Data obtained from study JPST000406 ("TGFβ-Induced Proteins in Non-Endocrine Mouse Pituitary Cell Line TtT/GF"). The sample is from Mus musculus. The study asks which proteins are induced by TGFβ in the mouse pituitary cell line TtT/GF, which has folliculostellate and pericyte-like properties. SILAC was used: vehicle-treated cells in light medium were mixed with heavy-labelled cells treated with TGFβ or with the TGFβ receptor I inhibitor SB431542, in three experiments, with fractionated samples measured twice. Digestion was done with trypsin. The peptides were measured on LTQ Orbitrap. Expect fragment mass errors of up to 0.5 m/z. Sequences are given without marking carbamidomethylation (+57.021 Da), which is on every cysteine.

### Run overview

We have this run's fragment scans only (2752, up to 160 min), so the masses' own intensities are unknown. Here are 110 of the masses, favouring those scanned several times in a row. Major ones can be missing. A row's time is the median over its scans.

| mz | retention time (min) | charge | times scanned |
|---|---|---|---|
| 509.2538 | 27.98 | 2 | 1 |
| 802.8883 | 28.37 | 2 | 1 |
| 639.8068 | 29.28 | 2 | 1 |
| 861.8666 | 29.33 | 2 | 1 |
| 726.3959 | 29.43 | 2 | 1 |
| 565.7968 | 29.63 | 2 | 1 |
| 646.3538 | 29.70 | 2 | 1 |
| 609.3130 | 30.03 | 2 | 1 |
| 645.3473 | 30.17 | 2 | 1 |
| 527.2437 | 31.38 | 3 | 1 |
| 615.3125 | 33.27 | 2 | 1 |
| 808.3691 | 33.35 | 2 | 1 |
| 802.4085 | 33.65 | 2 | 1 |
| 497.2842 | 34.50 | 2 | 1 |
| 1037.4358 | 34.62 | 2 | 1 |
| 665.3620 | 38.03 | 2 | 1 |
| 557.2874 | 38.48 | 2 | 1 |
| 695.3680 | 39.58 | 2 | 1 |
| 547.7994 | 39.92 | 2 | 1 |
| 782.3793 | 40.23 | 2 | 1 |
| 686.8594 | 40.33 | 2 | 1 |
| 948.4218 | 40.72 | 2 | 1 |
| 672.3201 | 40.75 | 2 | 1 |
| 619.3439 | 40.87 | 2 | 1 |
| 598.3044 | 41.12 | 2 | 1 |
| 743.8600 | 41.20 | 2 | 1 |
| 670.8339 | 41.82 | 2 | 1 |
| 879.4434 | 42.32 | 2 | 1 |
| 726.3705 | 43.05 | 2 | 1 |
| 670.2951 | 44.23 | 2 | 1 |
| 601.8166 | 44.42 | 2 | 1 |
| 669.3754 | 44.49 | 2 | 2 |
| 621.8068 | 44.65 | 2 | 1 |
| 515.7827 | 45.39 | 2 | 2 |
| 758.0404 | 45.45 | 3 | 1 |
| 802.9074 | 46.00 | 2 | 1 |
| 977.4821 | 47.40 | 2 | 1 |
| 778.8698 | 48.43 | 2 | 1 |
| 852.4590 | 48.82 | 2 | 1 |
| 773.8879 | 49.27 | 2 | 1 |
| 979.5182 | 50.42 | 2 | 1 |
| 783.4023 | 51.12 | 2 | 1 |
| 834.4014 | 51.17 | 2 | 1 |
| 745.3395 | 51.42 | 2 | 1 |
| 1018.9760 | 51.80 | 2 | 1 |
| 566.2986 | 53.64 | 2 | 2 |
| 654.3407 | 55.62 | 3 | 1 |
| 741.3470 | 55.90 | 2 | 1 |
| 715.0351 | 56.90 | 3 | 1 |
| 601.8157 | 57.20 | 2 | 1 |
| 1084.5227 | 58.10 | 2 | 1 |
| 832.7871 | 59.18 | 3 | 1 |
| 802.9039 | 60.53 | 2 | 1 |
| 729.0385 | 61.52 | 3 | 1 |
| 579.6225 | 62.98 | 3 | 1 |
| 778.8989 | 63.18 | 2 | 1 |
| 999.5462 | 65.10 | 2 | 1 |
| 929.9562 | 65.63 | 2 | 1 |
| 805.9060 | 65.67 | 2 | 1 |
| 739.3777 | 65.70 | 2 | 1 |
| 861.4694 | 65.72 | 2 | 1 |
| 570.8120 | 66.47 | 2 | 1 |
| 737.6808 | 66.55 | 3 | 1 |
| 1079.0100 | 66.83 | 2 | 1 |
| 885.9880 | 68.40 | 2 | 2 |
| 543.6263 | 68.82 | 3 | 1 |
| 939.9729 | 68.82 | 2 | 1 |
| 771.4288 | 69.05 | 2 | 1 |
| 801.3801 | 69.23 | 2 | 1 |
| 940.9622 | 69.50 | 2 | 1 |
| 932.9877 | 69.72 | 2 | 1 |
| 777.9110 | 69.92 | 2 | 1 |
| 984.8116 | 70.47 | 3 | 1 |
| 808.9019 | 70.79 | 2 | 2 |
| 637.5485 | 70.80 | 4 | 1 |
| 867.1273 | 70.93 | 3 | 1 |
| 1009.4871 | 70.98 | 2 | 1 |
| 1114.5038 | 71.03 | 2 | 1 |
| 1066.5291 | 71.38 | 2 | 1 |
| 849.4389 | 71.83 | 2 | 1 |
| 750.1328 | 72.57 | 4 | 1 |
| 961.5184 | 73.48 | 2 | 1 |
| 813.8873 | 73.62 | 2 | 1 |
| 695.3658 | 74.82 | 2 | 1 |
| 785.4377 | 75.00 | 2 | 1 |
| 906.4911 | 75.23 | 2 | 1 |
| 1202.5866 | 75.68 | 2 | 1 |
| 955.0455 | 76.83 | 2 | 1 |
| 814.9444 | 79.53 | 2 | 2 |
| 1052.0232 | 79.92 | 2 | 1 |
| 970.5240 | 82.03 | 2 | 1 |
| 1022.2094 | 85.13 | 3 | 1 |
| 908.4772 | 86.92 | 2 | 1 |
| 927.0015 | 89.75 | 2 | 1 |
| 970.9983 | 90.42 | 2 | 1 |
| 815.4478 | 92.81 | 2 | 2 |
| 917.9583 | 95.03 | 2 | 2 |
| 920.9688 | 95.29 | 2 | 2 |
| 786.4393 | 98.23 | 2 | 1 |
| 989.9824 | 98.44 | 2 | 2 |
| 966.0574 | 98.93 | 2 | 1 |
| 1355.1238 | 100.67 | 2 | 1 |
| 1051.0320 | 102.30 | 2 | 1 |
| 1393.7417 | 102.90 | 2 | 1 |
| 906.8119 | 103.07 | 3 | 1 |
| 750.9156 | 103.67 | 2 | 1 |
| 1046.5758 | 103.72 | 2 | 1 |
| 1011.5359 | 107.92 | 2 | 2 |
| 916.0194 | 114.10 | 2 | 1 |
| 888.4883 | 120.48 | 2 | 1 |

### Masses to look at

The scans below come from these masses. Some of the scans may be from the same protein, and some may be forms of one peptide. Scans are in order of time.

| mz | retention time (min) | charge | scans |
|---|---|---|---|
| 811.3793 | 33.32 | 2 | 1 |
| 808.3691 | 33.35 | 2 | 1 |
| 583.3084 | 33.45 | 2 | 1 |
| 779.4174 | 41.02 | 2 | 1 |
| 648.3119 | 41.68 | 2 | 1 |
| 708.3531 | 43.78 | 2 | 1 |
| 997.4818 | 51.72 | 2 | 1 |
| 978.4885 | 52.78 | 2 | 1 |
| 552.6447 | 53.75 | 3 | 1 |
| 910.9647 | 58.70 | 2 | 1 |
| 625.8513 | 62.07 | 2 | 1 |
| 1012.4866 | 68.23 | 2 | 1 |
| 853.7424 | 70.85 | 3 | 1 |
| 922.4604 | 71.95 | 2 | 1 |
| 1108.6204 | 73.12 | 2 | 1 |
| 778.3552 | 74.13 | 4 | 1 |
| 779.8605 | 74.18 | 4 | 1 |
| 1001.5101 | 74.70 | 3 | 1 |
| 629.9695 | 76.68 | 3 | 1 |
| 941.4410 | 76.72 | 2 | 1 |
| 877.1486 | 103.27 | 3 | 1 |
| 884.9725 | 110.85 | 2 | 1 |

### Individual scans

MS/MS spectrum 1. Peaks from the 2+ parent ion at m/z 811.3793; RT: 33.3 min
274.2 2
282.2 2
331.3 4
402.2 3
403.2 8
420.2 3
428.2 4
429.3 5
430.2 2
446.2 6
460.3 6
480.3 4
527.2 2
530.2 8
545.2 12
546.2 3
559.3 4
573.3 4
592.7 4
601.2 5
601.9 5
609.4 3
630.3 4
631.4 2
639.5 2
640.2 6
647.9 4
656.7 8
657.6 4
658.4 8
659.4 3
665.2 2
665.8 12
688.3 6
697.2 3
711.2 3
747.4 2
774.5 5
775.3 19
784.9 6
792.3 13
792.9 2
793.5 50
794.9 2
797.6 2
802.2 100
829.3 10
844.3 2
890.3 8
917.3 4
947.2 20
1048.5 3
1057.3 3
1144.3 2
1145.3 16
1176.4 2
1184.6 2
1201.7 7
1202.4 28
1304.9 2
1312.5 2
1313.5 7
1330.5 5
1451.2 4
Fragment assignments: 429.3 y3; 530.2 y4; 601.2 y5; 688.3 y6; 775.3 y7; 890.3 y8; 947.2 y9; 1048.5 y10; 1145.3 y11; 573.3 y11++; 1202.4 y12; 601.9 y12++; 1330.5 y13; 665.8 y13++; 420.2 b3; 1313.5 y13-NH3; 402.2 b3-H2O; 403.2 b3-NH3; 460.3 b4-NH3; 829.3 b8-H2O; 917.3 b9-NH3; 1176.4 b12-NH3; 802.2 prec-H2O++
Possible peptides: {"QYQGPTGDSSATFEK[Label:13C(6)]": "secure"}
Protein: Neutral amino acid transporter B(0) (Slc1a5, P51912)

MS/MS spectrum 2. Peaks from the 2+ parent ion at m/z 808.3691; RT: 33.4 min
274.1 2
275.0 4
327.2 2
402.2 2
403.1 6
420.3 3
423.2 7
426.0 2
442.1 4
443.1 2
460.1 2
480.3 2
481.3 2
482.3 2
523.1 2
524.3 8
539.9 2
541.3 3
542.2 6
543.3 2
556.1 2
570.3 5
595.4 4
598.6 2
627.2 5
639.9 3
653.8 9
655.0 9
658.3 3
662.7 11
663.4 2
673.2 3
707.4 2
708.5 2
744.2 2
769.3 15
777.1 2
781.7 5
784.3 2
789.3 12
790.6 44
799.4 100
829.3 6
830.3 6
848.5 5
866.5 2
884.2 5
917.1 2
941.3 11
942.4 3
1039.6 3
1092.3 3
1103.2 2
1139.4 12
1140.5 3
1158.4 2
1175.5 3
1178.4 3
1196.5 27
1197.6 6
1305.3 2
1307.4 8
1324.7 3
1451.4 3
Against scan 1, the neutral mass is about 6.02 Da lighter. Moved by the same mass: scan 1's y3 to 423.2, y4 to 524.3, y5 to 595.4, y7 to 769.3, y9 to 941.3.
Fragment assignments: 423.2 y3; 524.3 y4; 595.4 y5; 769.3 y7; 941.3 y9; 1139.4 y11; 570.3 y11++; 1196.5 y12; 1324.7 y13; 662.7 y13++; 1092.3 b11; 1178.4 y12-H2O; 653.8 y13-H2O++; 274.1 b2-H2O; 275.0 b2-NH3; 402.2 b3-H2O; 403.1 b3-NH3; 460.1 b4-NH3; 658.3 b6-NH3; 829.3 b8-H2O; 1175.5 b12-H2O; 799.4 prec-H2O++; 942.4 y9 13C; 1140.5 y11 13C; 1197.6 y12 13C
Possible peptides: {"QYQGPTGDSSATFEK": "secure"}
Protein: Neutral amino acid transporter B(0) (Slc1a5, P51912)

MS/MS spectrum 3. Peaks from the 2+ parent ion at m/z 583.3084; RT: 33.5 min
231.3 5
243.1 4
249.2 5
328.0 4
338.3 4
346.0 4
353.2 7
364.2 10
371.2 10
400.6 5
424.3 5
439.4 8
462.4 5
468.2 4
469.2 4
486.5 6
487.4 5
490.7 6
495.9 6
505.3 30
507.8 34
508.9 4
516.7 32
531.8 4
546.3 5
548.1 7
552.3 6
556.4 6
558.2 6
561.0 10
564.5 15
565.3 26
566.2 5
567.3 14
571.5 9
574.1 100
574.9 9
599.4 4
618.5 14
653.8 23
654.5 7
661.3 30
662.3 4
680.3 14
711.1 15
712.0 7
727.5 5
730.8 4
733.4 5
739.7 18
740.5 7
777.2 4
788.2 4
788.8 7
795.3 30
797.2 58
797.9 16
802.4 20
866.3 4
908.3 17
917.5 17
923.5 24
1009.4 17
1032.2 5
Fragment assignments: 249.2 y2; 364.2 y3; 661.3 y6; 795.3 y7; 908.3 y8; 1009.4 y9; 371.2 b4; 505.3 b5; 802.4 b8; 917.5 b9; 516.7 b10++; 346.0 y3-H2O; 777.2 y7-H2O; 353.2 b4-H2O; 507.8 b10-H2O++; 574.1 prec-H2O++; 662.3 y6 13C
Possible peptides: {"GVTIK[Label:13C(6)]PTVDDD": "secure"}
Protein: Eukaryotic translation initiation factor 2 subunit 3, X-linked (Eif2s3x, Q9Z0N1)

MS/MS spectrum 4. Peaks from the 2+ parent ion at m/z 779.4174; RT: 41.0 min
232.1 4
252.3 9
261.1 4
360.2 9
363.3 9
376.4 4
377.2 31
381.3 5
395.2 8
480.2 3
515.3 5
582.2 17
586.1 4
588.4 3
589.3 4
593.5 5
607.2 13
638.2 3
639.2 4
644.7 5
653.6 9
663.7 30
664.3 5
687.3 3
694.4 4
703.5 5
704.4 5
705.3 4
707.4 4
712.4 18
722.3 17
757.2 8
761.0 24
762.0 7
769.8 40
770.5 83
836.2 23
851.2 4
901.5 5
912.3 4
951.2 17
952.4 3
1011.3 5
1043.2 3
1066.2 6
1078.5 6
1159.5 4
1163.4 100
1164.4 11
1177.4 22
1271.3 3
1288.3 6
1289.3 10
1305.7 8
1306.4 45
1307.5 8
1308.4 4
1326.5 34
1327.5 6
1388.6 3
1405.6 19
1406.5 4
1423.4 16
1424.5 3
Fragment assignments: 252.3 y2; 480.2 y4; 707.4 y6; 836.2 y7; 951.2 y8; 1163.4 y10; 582.2 y10++; 1326.5 y11; 663.7 y11++; 1423.4 y12; 712.4 y12++; 232.1 b2; 395.2 b3; 607.2 b5; 722.3 b6; 851.2 b7; 1078.5 b9; 1177.4 b10; 1306.4 b11; 653.6 b11++; 1405.6 b12; 1159.5 b10-H2O; 1288.3 b11-H2O; 1289.3 b11-NH3; 1388.6 b12-NH3; 770.5 prec-H2O++; 952.4 y8 13C; 1164.4 y10 13C; 1307.5 b11 13C; 1327.5 y11 13C; 1424.5 y12 13C
Possible peptides: {"K[Label:13C(6)]PYPDDENLVEVK[Label:13C(6)]": "secure"}
Protein: Puromycin-sensitive aminopeptidase (Npepps, Q11011)

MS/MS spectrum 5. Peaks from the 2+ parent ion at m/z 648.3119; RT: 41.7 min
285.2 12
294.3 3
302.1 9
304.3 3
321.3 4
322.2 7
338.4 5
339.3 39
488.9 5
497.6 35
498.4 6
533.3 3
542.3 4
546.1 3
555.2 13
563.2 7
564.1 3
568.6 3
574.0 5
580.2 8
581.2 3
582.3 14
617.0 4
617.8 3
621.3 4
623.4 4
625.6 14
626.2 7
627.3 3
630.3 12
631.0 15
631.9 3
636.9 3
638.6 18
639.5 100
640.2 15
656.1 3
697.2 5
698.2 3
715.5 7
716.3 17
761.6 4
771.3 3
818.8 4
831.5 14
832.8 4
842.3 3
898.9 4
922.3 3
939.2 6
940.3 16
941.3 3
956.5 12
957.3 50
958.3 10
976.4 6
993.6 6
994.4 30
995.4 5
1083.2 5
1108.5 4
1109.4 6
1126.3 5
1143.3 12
Fragment assignments: 339.3 y2; 582.3 y4; 716.3 y5; 831.5 y6; 994.4 y7; 497.6 y7++; 1109.4 y8; 555.2 y8++; 302.1 b2; 580.2 b4; 957.3 b7; 1143.3 b8; 321.3 y2-H2O; 322.2 y2-NH3; 976.4 y7-H2O; 697.2 b5-NH3; 939.2 b7-H2O; 940.3 b7-NH3; 639.5 prec-H2O++; 640.2 prec-NH3++; 581.2 b4 13C; 941.3 b7-NH3 13C; 958.3 b7 13C; 995.4 y7 13C
Possible peptides: {"WDYDK[Label:13C(6)]NEWK[Label:13C(6)]": "secure"}
Protein: Cytochrome c oxidase subunit 4 isoform 1, mitochondrial (Cox4i1, P19783)

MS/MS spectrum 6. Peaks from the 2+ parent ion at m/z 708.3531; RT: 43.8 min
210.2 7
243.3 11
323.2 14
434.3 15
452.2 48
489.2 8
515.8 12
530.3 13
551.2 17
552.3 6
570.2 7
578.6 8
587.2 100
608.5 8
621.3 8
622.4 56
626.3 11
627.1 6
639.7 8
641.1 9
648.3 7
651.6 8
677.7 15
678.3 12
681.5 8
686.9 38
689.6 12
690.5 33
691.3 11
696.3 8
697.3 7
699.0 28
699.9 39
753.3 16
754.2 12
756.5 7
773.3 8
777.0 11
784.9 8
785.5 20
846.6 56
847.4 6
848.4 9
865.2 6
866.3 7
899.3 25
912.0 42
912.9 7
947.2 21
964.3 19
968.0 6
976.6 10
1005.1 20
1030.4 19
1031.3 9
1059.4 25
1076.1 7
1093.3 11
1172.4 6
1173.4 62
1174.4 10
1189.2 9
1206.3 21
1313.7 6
Fragment assignments: 210.2 y2; 323.2 y3; 452.2 y4; 551.2 y5; 622.4 y6; 785.5 y7; 899.3 y8; 1059.4 y9; 530.3 y9++; 1173.4 y10; 587.2 y10++; 651.6 y11++; 865.2 b7; 964.3 b8; 1093.3 b9; 1206.3 b10; 947.2 b8-NH3; 1189.2 b10-NH3; 489.2 a4; 699.0 prec-H2O++; 552.3 y5 13C; 1174.4 y10 13C
Possible peptides: {"IENCNYAVELGK[Label:13C(6)]": "uncertain", "LENCNYAVELGK[Label:13C(6)]": "uncertain"}
Protein: Plastin-3 (Pls3, Q99K51) (or a close relative)

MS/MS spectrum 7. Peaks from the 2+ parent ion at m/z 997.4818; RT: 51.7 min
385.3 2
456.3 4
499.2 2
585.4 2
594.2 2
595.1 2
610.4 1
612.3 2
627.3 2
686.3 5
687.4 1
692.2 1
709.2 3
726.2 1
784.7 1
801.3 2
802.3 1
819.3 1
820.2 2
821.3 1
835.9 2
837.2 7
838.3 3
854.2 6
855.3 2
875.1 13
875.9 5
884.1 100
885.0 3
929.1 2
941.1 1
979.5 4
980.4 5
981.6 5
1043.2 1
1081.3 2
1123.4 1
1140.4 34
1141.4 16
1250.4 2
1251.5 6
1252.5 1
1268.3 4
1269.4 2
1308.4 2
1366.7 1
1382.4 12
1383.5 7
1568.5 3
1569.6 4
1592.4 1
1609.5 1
Fragment assignments: 585.4 y5; 686.3 y6; 1140.4 y10; 1268.3 y11; 1382.4 y12; 1568.5 y13; 884.1 y15++; 612.3 b5; 854.2 b7; 1251.5 y11-NH3; 875.1 y15-H2O++; 594.2 b5-H2O; 709.2 b6-NH3; 837.2 b7-NH3; 687.4 y6 13C; 838.3 b7-NH3 13C; 855.3 b7 13C; 1141.4 y10 13C; 1252.5 y11-NH3 13C; 1269.4 y11 13C; 1383.5 y12 13C
Possible peptides: {"LNPTWNQPNQDTEAGFR[Label:13C(6)]": "secure"}
Protein: MYG1 exonuclease (Myg1, Q9JK81)

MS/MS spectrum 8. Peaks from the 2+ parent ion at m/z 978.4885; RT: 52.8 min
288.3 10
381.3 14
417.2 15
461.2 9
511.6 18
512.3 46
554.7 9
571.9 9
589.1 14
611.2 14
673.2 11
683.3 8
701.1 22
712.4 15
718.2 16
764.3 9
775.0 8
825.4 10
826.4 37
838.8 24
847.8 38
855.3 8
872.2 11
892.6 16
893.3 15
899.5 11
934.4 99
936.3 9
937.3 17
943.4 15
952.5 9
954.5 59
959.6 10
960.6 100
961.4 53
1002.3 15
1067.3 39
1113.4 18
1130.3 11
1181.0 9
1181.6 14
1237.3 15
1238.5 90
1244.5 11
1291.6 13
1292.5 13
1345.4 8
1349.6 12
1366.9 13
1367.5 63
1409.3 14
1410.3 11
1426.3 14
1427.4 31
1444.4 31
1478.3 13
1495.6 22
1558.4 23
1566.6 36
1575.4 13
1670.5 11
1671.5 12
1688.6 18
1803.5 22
Fragment assignments: 381.3 y3; 512.3 y4; 611.2 y5; 712.4 y6; 826.4 y7; 954.5 y8; 1067.3 y9; 1181.6 y10; 1238.5 y11; 1367.5 y12; 1495.6 y13; 1566.6 y14; 847.8 y15++; 461.2 b4; 589.1 b5; 718.2 b6; 1002.3 b9; 1130.3 b10; 1244.5 b11; 1345.4 b12; 1444.4 b13; 1575.4 b14; 1688.6 b15; 936.3 y8-H2O; 937.3 y8-NH3; 1349.6 y12-H2O; 701.1 b6-NH3; 872.2 b8-NH3; 1113.4 b10-NH3; 1427.4 b13-NH3; 1670.5 b15-H2O; 775.0 b7 or y14-H2O++
Possible peptides: {"FNQAQEGNIQNTVMLDK[Label:13C(6)]": "secure"}
Protein: Signal transducer and activator of transcription 1 (Stat1, P42225)

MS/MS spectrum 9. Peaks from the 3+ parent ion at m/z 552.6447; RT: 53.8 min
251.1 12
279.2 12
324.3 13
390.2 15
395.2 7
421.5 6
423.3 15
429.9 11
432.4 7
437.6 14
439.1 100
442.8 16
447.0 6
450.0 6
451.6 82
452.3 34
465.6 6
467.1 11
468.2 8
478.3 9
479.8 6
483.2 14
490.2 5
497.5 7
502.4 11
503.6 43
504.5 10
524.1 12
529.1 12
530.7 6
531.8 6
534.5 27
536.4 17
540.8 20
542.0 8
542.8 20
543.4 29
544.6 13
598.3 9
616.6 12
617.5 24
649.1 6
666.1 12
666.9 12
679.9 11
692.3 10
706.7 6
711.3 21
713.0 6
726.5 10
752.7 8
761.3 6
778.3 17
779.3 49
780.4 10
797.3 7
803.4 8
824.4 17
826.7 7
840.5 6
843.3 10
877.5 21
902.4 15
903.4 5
Fragment assignments: 324.3 y3; 423.3 y4; 536.4 y5; 877.5 y8; 390.2 b7++; 617.5 b11++; 752.7 b14++; 432.4 b4-H2O; 761.3 b7-H2O; 429.9 b8-H2O++; 439.1 b8++ or y8++; 779.3 b7 or y14++
Possible peptides: {"VK[Label:13C(6)]DTDDVPMILVGNK[Label:13C(6)]": "secure"}
Protein: Ras-related protein Rap-1b (Rap1b, Q99JI6)

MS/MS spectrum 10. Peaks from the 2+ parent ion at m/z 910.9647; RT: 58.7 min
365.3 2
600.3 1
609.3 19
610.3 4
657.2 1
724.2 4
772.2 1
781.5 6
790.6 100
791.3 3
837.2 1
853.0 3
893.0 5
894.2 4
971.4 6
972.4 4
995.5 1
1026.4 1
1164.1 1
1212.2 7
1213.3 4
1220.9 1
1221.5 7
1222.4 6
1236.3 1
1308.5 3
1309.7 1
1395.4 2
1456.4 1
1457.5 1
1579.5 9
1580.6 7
Fragment assignments: 609.3 y5; 724.2 y6; 1221.5 y11; 1308.5 y12; 1579.5 y15; 790.6 y15++; 1212.2 b12; 781.5 y15-H2O++; 610.3 y5 13C; 1213.3 b12 13C; 1222.4 y11 13C; 1580.6 y15 13C
Possible peptides: {"LQPSSSPETGLDPFPSR[Label:13C(6)]": "secure"}
Protein: Ataxin-2-like protein (Atxn2l, Q7TQH0)

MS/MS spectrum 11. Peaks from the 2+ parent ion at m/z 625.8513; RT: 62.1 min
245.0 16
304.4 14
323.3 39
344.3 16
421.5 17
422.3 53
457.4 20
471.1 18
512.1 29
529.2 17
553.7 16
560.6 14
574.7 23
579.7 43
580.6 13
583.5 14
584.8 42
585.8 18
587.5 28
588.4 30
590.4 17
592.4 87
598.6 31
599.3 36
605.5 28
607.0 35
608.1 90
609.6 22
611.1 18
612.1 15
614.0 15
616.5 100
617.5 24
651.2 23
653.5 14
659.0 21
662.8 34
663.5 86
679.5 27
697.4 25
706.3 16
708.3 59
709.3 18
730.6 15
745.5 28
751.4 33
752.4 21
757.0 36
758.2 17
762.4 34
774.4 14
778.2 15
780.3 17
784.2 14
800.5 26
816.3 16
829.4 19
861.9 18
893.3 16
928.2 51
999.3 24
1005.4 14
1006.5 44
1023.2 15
Fragment assignments: 323.3 y3; 422.3 y4; 592.4 y6; 663.5 y7; 762.4 y8; 1006.5 y10; 245.0 b2; 588.4 b5; 829.4 b8; 999.3 b10; 745.5 y8-NH3; 471.1 b4-H2O; 616.5 prec-H2O++
Possible peptides: {"LMDEVAGIVAAR[Label:13C(6)]": "secure"}
Protein: Cytosolic acyl coenzyme A thioester hydrolase (Acot7, Q91V12)

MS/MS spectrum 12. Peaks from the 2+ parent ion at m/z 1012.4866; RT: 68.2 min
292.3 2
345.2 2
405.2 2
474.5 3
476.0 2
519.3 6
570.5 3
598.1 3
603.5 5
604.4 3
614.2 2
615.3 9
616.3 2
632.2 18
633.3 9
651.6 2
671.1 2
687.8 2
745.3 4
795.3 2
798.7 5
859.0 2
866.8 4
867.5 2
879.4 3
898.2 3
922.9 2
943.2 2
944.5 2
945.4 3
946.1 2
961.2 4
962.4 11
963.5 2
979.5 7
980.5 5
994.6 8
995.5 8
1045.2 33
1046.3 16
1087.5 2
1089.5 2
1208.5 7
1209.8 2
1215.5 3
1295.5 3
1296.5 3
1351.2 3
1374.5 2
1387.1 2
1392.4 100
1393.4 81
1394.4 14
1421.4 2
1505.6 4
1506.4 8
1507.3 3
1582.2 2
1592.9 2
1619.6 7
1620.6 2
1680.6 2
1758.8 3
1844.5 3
Fragment assignments: 1045.2 y8; 1208.5 y9; 1295.5 y10; 1392.4 y11; 1505.6 y12; 1619.6 y13; 866.8 y14++; 405.2 b3; 519.3 b4; 632.2 b5; 979.5 b8; 1421.4 b12; 1680.6 b14; 1374.5 y11-H2O; 614.2 b5-H2O; 615.3 b5-NH3; 962.4 b8-NH3; 616.3 b5-NH3 13C; 633.3 b5 13C; 963.5 b8-NH3 13C; 980.5 b8 13C; 1046.3 y8 13C; 1296.5 y10 13C; 1393.4 y11 13C; 1620.6 y13 13C
Possible peptides: {"YQLNLPSYPDTECVYR[Label:13C(6)]": "secure"}
Protein: NAD(P)H-hydrate epimerase (Naxe, Q8K4Z3)

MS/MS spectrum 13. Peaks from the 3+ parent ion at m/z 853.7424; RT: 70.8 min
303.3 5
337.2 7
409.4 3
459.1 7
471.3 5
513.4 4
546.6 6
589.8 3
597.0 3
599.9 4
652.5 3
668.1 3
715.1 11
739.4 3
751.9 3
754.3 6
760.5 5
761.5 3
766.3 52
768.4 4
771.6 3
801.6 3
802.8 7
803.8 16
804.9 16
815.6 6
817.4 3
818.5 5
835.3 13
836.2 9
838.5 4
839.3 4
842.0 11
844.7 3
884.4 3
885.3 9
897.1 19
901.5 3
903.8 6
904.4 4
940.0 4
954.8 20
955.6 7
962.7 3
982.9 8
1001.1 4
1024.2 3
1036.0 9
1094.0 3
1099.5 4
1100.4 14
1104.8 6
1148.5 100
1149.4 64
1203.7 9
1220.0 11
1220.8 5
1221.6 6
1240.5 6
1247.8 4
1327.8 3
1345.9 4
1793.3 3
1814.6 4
Fragment assignments: 884.4 y7; 955.6 y8; 803.8 y14++; 897.1 y15++; 954.8 y16++; 1036.0 y17++; 715.1 y18+++; 1100.4 y19++; 1148.5 y20++; 766.3 y20+++; 652.5 b6; 1240.5 b11; 838.5 b15++; 982.9 b17++; 471.3 b5-H2O; 739.4 a7; 1203.7 y10-NH3 or y21-H2O++
Possible peptides: {"K[Label:13C(6)]EPGAYDWSSIVQHACELEGDR[Label:13C(6)]": "secure"}
Protein: Indolethylamine N-methyltransferase (Inmt, P40936)

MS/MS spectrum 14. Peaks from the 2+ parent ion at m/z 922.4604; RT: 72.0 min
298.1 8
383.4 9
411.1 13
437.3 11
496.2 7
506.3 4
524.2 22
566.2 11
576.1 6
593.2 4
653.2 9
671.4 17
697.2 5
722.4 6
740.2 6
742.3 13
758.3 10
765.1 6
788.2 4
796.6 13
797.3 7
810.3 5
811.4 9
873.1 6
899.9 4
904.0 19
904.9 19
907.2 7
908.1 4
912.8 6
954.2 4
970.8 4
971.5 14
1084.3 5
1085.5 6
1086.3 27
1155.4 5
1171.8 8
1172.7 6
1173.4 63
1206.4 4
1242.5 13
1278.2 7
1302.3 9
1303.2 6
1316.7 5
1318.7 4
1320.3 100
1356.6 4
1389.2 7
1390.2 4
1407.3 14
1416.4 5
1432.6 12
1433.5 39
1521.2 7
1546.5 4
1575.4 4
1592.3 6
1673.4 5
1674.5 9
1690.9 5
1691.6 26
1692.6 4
Fragment assignments: 437.3 y4; 566.2 y5; 697.2 y6; 811.4 y7; 971.5 y8; 1086.3 y9; 1173.4 y10; 1320.3 y11; 1433.5 y12; 1546.5 y13; 298.1 b3; 411.1 b4; 524.2 b5; 671.4 b6; 758.3 b7; 1691.6 b15; 954.2 y8-NH3; 1155.4 y10-H2O; 506.3 b5-H2O; 653.2 b6-H2O; 740.2 b7-H2O; 496.2 a5; 1692.6 b15 13C
Possible peptides: {"SPLIIFSDCNMENAVK[Label:13C(6)]": "secure"}
Protein: 4-trimethylaminobutyraldehyde dehydrogenase (Aldh9a1, Q9JLJ2)

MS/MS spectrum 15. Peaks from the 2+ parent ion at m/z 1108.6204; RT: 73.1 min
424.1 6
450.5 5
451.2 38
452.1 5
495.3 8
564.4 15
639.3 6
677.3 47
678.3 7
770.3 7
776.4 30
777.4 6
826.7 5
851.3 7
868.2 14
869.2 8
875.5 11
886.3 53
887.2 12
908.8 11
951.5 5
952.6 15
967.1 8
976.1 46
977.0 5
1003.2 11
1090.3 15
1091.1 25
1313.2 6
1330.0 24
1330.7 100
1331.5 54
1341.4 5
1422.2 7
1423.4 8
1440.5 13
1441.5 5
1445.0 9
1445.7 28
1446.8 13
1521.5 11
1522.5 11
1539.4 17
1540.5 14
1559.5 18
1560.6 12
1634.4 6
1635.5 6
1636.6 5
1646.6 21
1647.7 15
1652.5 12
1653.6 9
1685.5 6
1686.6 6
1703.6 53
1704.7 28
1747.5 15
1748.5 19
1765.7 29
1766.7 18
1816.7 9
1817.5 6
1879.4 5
Fragment assignments: 451.2 y4; 564.4 y5; 677.3 y6; 776.4 y7; 875.5 y8; 1003.2 y9; 1330.7 y12; 1445.7 y13; 1559.5 y14; 1646.6 y15; 1703.6 y16; 1816.7 y17; 908.8 y17++; 952.6 y18++; 886.3 b10; 1341.4 b14; 1440.5 b15; 1539.4 b16; 1652.5 b17; 1765.7 b18; 495.3 b6-H2O; 639.3 b8-H2O; 868.2 b10-H2O; 1423.4 b15-NH3; 1521.5 b16-H2O; 452.1 y4 13C; 678.3 y6 13C; 777.4 y7 13C; 887.2 b10 13C; 1331.5 y12 13C; 1441.5 b15 13C; 1446.8 y13 13C; 1522.5 b16-H2O 13C; 1540.5 b16 13C; 1560.6 y14 13C; 1647.7 y15 13C; 1653.6 b17 13C; 1704.7 y16 13C; 1766.7 b18 13C; 1817.5 y17 13C
Possible peptides: {"LGAASLGSNDPETQVVLINAIK[Label:13C(6)]": "secure"}
Protein: Talin-2 (Tln2, Q71LX4)

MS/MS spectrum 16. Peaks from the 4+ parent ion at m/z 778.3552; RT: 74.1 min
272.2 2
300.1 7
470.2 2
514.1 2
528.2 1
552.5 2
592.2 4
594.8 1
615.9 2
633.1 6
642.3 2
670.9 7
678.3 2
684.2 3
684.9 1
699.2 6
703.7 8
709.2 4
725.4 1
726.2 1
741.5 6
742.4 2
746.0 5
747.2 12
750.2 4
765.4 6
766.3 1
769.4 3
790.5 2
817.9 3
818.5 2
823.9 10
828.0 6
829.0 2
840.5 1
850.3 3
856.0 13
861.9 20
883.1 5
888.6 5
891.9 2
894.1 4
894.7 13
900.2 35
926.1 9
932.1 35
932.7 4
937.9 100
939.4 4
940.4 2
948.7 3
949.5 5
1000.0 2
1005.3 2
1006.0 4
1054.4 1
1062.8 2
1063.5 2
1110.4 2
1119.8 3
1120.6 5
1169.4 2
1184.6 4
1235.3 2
Fragment assignments: 592.2 y4; 939.4 y7; 615.9 y10++; 828.0 y14++; 891.9 y15++; 747.2 y19+++; 1184.6 y20++; 823.9 y21+++; 861.9 y22+++; 900.2 y23+++; 937.9 y24+++; 300.1 b2; 926.1 b24+++; 856.0 y22-H2O+++; 932.1 b16-H2O++ or y24-H2O+++; 940.4 y7 13C
Possible peptides: {"LWLDNTENDLNQGDDHGFSPLHWACR": "secure"}
Protein: Scaffold protein ILK (Ilk, O55222)

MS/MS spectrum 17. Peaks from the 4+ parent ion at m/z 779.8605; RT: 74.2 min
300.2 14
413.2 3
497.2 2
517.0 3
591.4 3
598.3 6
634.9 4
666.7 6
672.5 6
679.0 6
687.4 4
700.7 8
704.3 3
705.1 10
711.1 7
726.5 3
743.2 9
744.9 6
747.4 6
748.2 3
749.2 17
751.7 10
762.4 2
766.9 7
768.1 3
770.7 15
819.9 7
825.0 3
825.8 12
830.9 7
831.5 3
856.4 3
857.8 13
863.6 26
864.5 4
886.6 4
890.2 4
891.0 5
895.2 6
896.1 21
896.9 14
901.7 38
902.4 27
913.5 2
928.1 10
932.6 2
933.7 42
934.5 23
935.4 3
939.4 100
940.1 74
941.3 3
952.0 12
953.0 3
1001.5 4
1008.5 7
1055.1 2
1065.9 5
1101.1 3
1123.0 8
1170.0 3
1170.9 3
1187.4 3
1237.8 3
Compared with scan 16, this peptide measures about 6.02 Da heavier. Recurring here: that scan's b2. Shifted by that mass, divided by the ion's charge: that scan's y4 to 598.3, y14++ to 830.9, y15++ to 895.2, y19+++ to 749.2, y20++ to 1187.4.
Fragment assignments: 598.3 y4; 830.9 y14++; 895.2 y15++; 952.0 y16++; 1008.5 y17++; 1065.9 y18++; 1123.0 y19++; 749.2 y19+++; 1187.4 y20++; 825.8 y21+++; 940.1 y24+++; 300.2 b2; 413.2 b3; 705.1 y18-H2O+++; 743.2 b6 or y19-H2O+++; 863.6 b15-H2O++ or y22+++; 902.4 y23+++ or b23+++
Possible peptides: {"LWLDNTENDLNQGDDHGFSPLHWACR[Label:13C(6)]": "secure"}
Protein: Scaffold protein ILK (Ilk, O55222)

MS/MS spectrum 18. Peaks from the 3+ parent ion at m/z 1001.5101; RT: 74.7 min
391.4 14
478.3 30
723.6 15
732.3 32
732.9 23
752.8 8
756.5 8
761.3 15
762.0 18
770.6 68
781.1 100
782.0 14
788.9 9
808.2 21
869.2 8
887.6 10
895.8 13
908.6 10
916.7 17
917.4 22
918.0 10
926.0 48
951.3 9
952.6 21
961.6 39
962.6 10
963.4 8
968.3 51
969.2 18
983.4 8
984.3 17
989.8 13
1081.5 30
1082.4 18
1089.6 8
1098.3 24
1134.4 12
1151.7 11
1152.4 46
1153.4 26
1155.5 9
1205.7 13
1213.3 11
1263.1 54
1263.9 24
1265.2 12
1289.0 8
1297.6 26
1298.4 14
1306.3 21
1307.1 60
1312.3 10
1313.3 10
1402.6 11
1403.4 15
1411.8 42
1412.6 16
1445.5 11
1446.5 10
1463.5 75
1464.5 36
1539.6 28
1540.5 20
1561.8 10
Fragment assignments: 478.3 y4; 808.2 y7; 968.3 y8; 1081.5 y9; 1152.4 y10; 1463.5 y13; 732.3 y13++; 788.9 y14++; 895.8 y16++; 1213.3 b11; 1539.6 b14; 770.6 b14++; 869.2 b16++; 926.0 b17++; 961.6 b18++; 1098.3 b20++; 1155.5 b21++; 1205.7 b22++; 1263.1 b23++; 1307.1 b24++; 1411.8 b26++; 951.3 y8-NH3; 1134.4 y10-H2O; 761.3 b14-H2O++; 952.6 b18-H2O++; 1297.6 b24-H2O++; 1402.6 b26-H2O++; 917.4 b17-NH3++ or b17-H2O++; 969.2 y8 13C; 1082.4 y9 13C; 1153.4 y10 13C; 1464.5 y13 13C; 1540.5 b14 13C
Possible peptides: {"ADHQPLTEASYVNLPTIALCNTDSPLR[Label:13C(6)]": "secure"}
Protein: Small ribosomal subunit protein uS2 (Rpsa, P14206)

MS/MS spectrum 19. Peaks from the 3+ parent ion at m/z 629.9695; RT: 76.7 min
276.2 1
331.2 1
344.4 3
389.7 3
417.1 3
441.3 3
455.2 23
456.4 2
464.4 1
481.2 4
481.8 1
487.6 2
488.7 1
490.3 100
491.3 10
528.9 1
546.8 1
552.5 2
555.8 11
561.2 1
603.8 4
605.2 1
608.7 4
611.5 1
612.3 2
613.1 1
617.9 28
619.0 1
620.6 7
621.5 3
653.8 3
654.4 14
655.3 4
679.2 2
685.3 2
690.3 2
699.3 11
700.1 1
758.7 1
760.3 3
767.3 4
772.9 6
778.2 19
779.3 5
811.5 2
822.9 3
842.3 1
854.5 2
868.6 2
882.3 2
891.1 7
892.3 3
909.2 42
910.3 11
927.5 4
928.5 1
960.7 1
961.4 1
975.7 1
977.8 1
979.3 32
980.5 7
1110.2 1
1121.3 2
Fragment assignments: 654.4 y4; 767.3 y5; 882.3 y6; 979.3 y7; 490.3 y7++; 555.8 y8++; 778.2 b6; 389.7 b6++; 909.2 b7; 455.2 b7++; 1121.3 b9; 617.9 b10++; 699.3 b11++; 772.9 b12++; 481.2 y7-H2O++; 760.3 b6-H2O; 608.7 b10-H2O++; 690.3 b11-H2O++; 655.3 y4 13C; 779.3 b6 13C; 910.3 b7 13C; 980.5 y7 13C
Possible peptides: {"EHPWEVMPDLYFYR[Label:13C(6)]": "secure"}
Protein: Small ribosomal subunit protein uS2 (Rpsa, P14206)

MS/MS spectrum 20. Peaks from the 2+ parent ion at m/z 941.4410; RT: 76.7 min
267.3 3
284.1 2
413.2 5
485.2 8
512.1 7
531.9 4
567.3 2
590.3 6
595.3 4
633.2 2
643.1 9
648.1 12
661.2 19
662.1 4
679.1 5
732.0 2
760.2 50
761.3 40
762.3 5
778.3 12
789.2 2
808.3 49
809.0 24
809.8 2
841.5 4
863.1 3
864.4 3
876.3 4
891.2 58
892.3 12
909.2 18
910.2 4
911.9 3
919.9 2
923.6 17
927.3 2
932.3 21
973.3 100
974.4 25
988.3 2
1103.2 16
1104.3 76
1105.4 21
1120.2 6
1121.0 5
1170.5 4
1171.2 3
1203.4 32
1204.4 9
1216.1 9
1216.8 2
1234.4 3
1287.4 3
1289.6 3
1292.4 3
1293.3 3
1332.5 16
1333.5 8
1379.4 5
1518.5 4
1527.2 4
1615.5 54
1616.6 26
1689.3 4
Compared with scan 19, the neutral mass is about 6.02 Da lighter. Recurring here: that scan's b6 and b7. Moved by the same mass: scan 19's y4 to 648.1, y5 to 761.3, y6 to 876.3, y7 to 973.3.
Fragment assignments: 485.2 y3; 648.1 y4; 761.3 y5; 876.3 y6; 973.3 y7; 1104.3 y8; 1203.4 y9; 1332.5 y10; 1518.5 y11; 1615.5 y12; 808.3 y12++; 679.1 b5; 778.3 b6; 909.2 b7; 1234.4 b10; 531.9 b4-H2O; 661.2 b5-H2O; 891.2 b7-H2O; 988.3 b8-H2O; 1103.2 b9-H2O; 1379.4 b11-H2O; 760.2 b6-H2O or y11++; 932.3 prec-H2O++; 762.3 y5 13C; 892.3 b7-H2O 13C; 910.2 b7 13C; 974.4 y7 13C; 1105.4 y8 13C; 1204.4 y9 13C; 1333.5 y10 13C; 1616.6 y12 13C
Possible peptides: {"EHPWEVMPDLYFYR": "secure"}
Protein: Small ribosomal subunit protein uS2 (Rpsa, P14206)

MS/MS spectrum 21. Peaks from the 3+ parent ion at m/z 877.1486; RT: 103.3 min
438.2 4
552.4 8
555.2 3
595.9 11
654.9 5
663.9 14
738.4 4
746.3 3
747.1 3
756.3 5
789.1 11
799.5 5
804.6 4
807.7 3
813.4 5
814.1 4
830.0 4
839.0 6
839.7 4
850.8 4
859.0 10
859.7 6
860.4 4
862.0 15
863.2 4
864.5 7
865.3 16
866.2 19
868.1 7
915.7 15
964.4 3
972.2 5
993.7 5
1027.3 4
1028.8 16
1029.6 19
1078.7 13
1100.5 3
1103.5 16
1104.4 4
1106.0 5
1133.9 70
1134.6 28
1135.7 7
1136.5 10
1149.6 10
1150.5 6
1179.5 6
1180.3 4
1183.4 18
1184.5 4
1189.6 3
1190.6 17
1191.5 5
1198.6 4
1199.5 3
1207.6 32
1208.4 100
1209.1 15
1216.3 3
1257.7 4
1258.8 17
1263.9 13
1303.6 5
Fragment assignments: 1103.5 y9; 1190.6 y10; 595.9 y10++; 1303.6 y11; 866.2 y15++; 915.7 y16++; 972.2 y17++; 1028.8 y18++; 1078.7 y19++; 1136.5 y20++; 1208.4 y22++; 1258.8 y23++; 663.9 b13++; 1104.4 y9 13C; 1191.5 y10 13C
Possible peptides: {"LTGSDVNLVAENLLSPEDIVLFHK[Label:13C(6)]": "secure"}
Protein: Low-density lipoprotein receptor (Ldlr, P35951)

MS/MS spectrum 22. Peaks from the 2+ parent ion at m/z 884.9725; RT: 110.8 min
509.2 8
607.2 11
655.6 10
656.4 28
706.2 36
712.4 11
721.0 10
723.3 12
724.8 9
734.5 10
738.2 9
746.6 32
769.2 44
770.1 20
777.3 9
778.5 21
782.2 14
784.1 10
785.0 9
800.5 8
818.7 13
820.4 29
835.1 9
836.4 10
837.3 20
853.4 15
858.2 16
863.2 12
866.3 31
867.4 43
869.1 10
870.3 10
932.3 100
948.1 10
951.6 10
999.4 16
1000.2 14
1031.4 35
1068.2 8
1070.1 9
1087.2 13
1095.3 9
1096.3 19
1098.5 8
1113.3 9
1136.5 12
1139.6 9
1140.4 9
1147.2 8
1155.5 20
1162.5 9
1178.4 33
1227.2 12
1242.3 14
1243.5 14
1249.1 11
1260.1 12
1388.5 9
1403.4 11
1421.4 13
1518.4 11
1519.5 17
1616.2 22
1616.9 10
Fragment assignments: 509.2 y4; 769.2 y6; 932.3 y7; 1031.4 y8; 1178.4 y9; 1421.4 y11; 738.2 b6; 837.3 b7; 1113.3 b9; 1388.5 b11; 721.0 b6-NH3; 1095.3 b9-H2O; 1096.3 b9-NH3; 1242.3 b10-H2O; 770.1 y6 13C
Possible peptides: {"ISFNEFVYIFQEVK[Label:13C(6)]": "secure"}
Protein: Plastin-3 (Pls3, Q99K51)

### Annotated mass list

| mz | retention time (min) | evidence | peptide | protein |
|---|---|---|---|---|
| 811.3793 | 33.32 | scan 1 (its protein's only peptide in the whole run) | QYQGPTGDSSATFEK[Label:13C(6)] | Slc1a5 (rests on one peptide) |
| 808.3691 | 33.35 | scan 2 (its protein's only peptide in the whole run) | QYQGPTGDSSATFEK | Slc1a5 (rests on one peptide) |
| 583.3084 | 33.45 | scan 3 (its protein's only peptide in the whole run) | GVTIK[Label:13C(6)]PTVDDD | Eif2s3x (rests on one peptide) |
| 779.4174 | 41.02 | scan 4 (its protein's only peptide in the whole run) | K[Label:13C(6)]PYPDDENLVEVK[Label:13C(6)] | Npepps (rests on one peptide) |
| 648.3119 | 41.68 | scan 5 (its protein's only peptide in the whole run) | WDYDK[Label:13C(6)]NEWK[Label:13C(6)] | Cox4i1 (rests on one peptide) |
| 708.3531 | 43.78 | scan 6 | IENCNYAVELGK[Label:13C(6)] (I or L uncertain) | Pls3 (or a close relative) |
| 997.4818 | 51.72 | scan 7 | LNPTWNQPNQDTEAGFR[Label:13C(6)] | Myg1 |
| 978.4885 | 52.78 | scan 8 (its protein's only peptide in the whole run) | FNQAQEGNIQNTVMLDK[Label:13C(6)] | Stat1 (rests on one peptide) |
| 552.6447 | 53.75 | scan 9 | VK[Label:13C(6)]DTDDVPMILVGNK[Label:13C(6)] | Rap1b |
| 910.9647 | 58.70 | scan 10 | LQPSSSPETGLDPFPSR[Label:13C(6)] | Atxn2l |
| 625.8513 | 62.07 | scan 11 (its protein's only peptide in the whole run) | LMDEVAGIVAAR[Label:13C(6)] | Acot7 (rests on one peptide) |
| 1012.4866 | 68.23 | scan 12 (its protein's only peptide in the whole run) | YQLNLPSYPDTECVYR[Label:13C(6)] | Naxe (rests on one peptide) |
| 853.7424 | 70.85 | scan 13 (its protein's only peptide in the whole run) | K[Label:13C(6)]EPGAYDWSSIVQHACELEGDR[Label:13C(6)] | Inmt (rests on one peptide) |
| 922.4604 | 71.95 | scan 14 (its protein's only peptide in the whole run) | SPLIIFSDCNMENAVK[Label:13C(6)] | Aldh9a1 (rests on one peptide) |
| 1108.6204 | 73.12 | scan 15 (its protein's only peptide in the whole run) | LGAASLGSNDPETQVVLINAIK[Label:13C(6)] | Tln2 (rests on one peptide) |
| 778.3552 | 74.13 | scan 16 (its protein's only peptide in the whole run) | LWLDNTENDLNQGDDHGFSPLHWACR | Ilk (rests on one peptide) |
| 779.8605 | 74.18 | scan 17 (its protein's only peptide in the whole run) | LWLDNTENDLNQGDDHGFSPLHWACR[Label:13C(6)] | Ilk (rests on one peptide) |
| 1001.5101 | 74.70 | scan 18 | ADHQPLTEASYVNLPTIALCNTDSPLR[Label:13C(6)] | Rpsa |
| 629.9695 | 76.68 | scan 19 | EHPWEVMPDLYFYR[Label:13C(6)] | Rpsa |
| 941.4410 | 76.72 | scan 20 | EHPWEVMPDLYFYR | Rpsa |
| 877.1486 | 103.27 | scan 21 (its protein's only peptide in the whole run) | LTGSDVNLVAENLLSPEDIVLFHK[Label:13C(6)] | Ldlr (rests on one peptide) |
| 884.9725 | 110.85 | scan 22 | ISFNEFVYIFQEVK[Label:13C(6)] | Pls3 |

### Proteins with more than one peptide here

- Scans 6 and 22: 2 peptides of Plastin-3 (Pls3, Q99K51). These scans cover residues 72-85 and 460-471 of its 630 residues. 1 of the peptides could also come from a close relative.
- Scans 18, 19 and 20: 2 peptides of Small ribosomal subunit protein uS2 (Rpsa, P14206). These scans cover residues 129-155 and 192-205 of its 295 residues.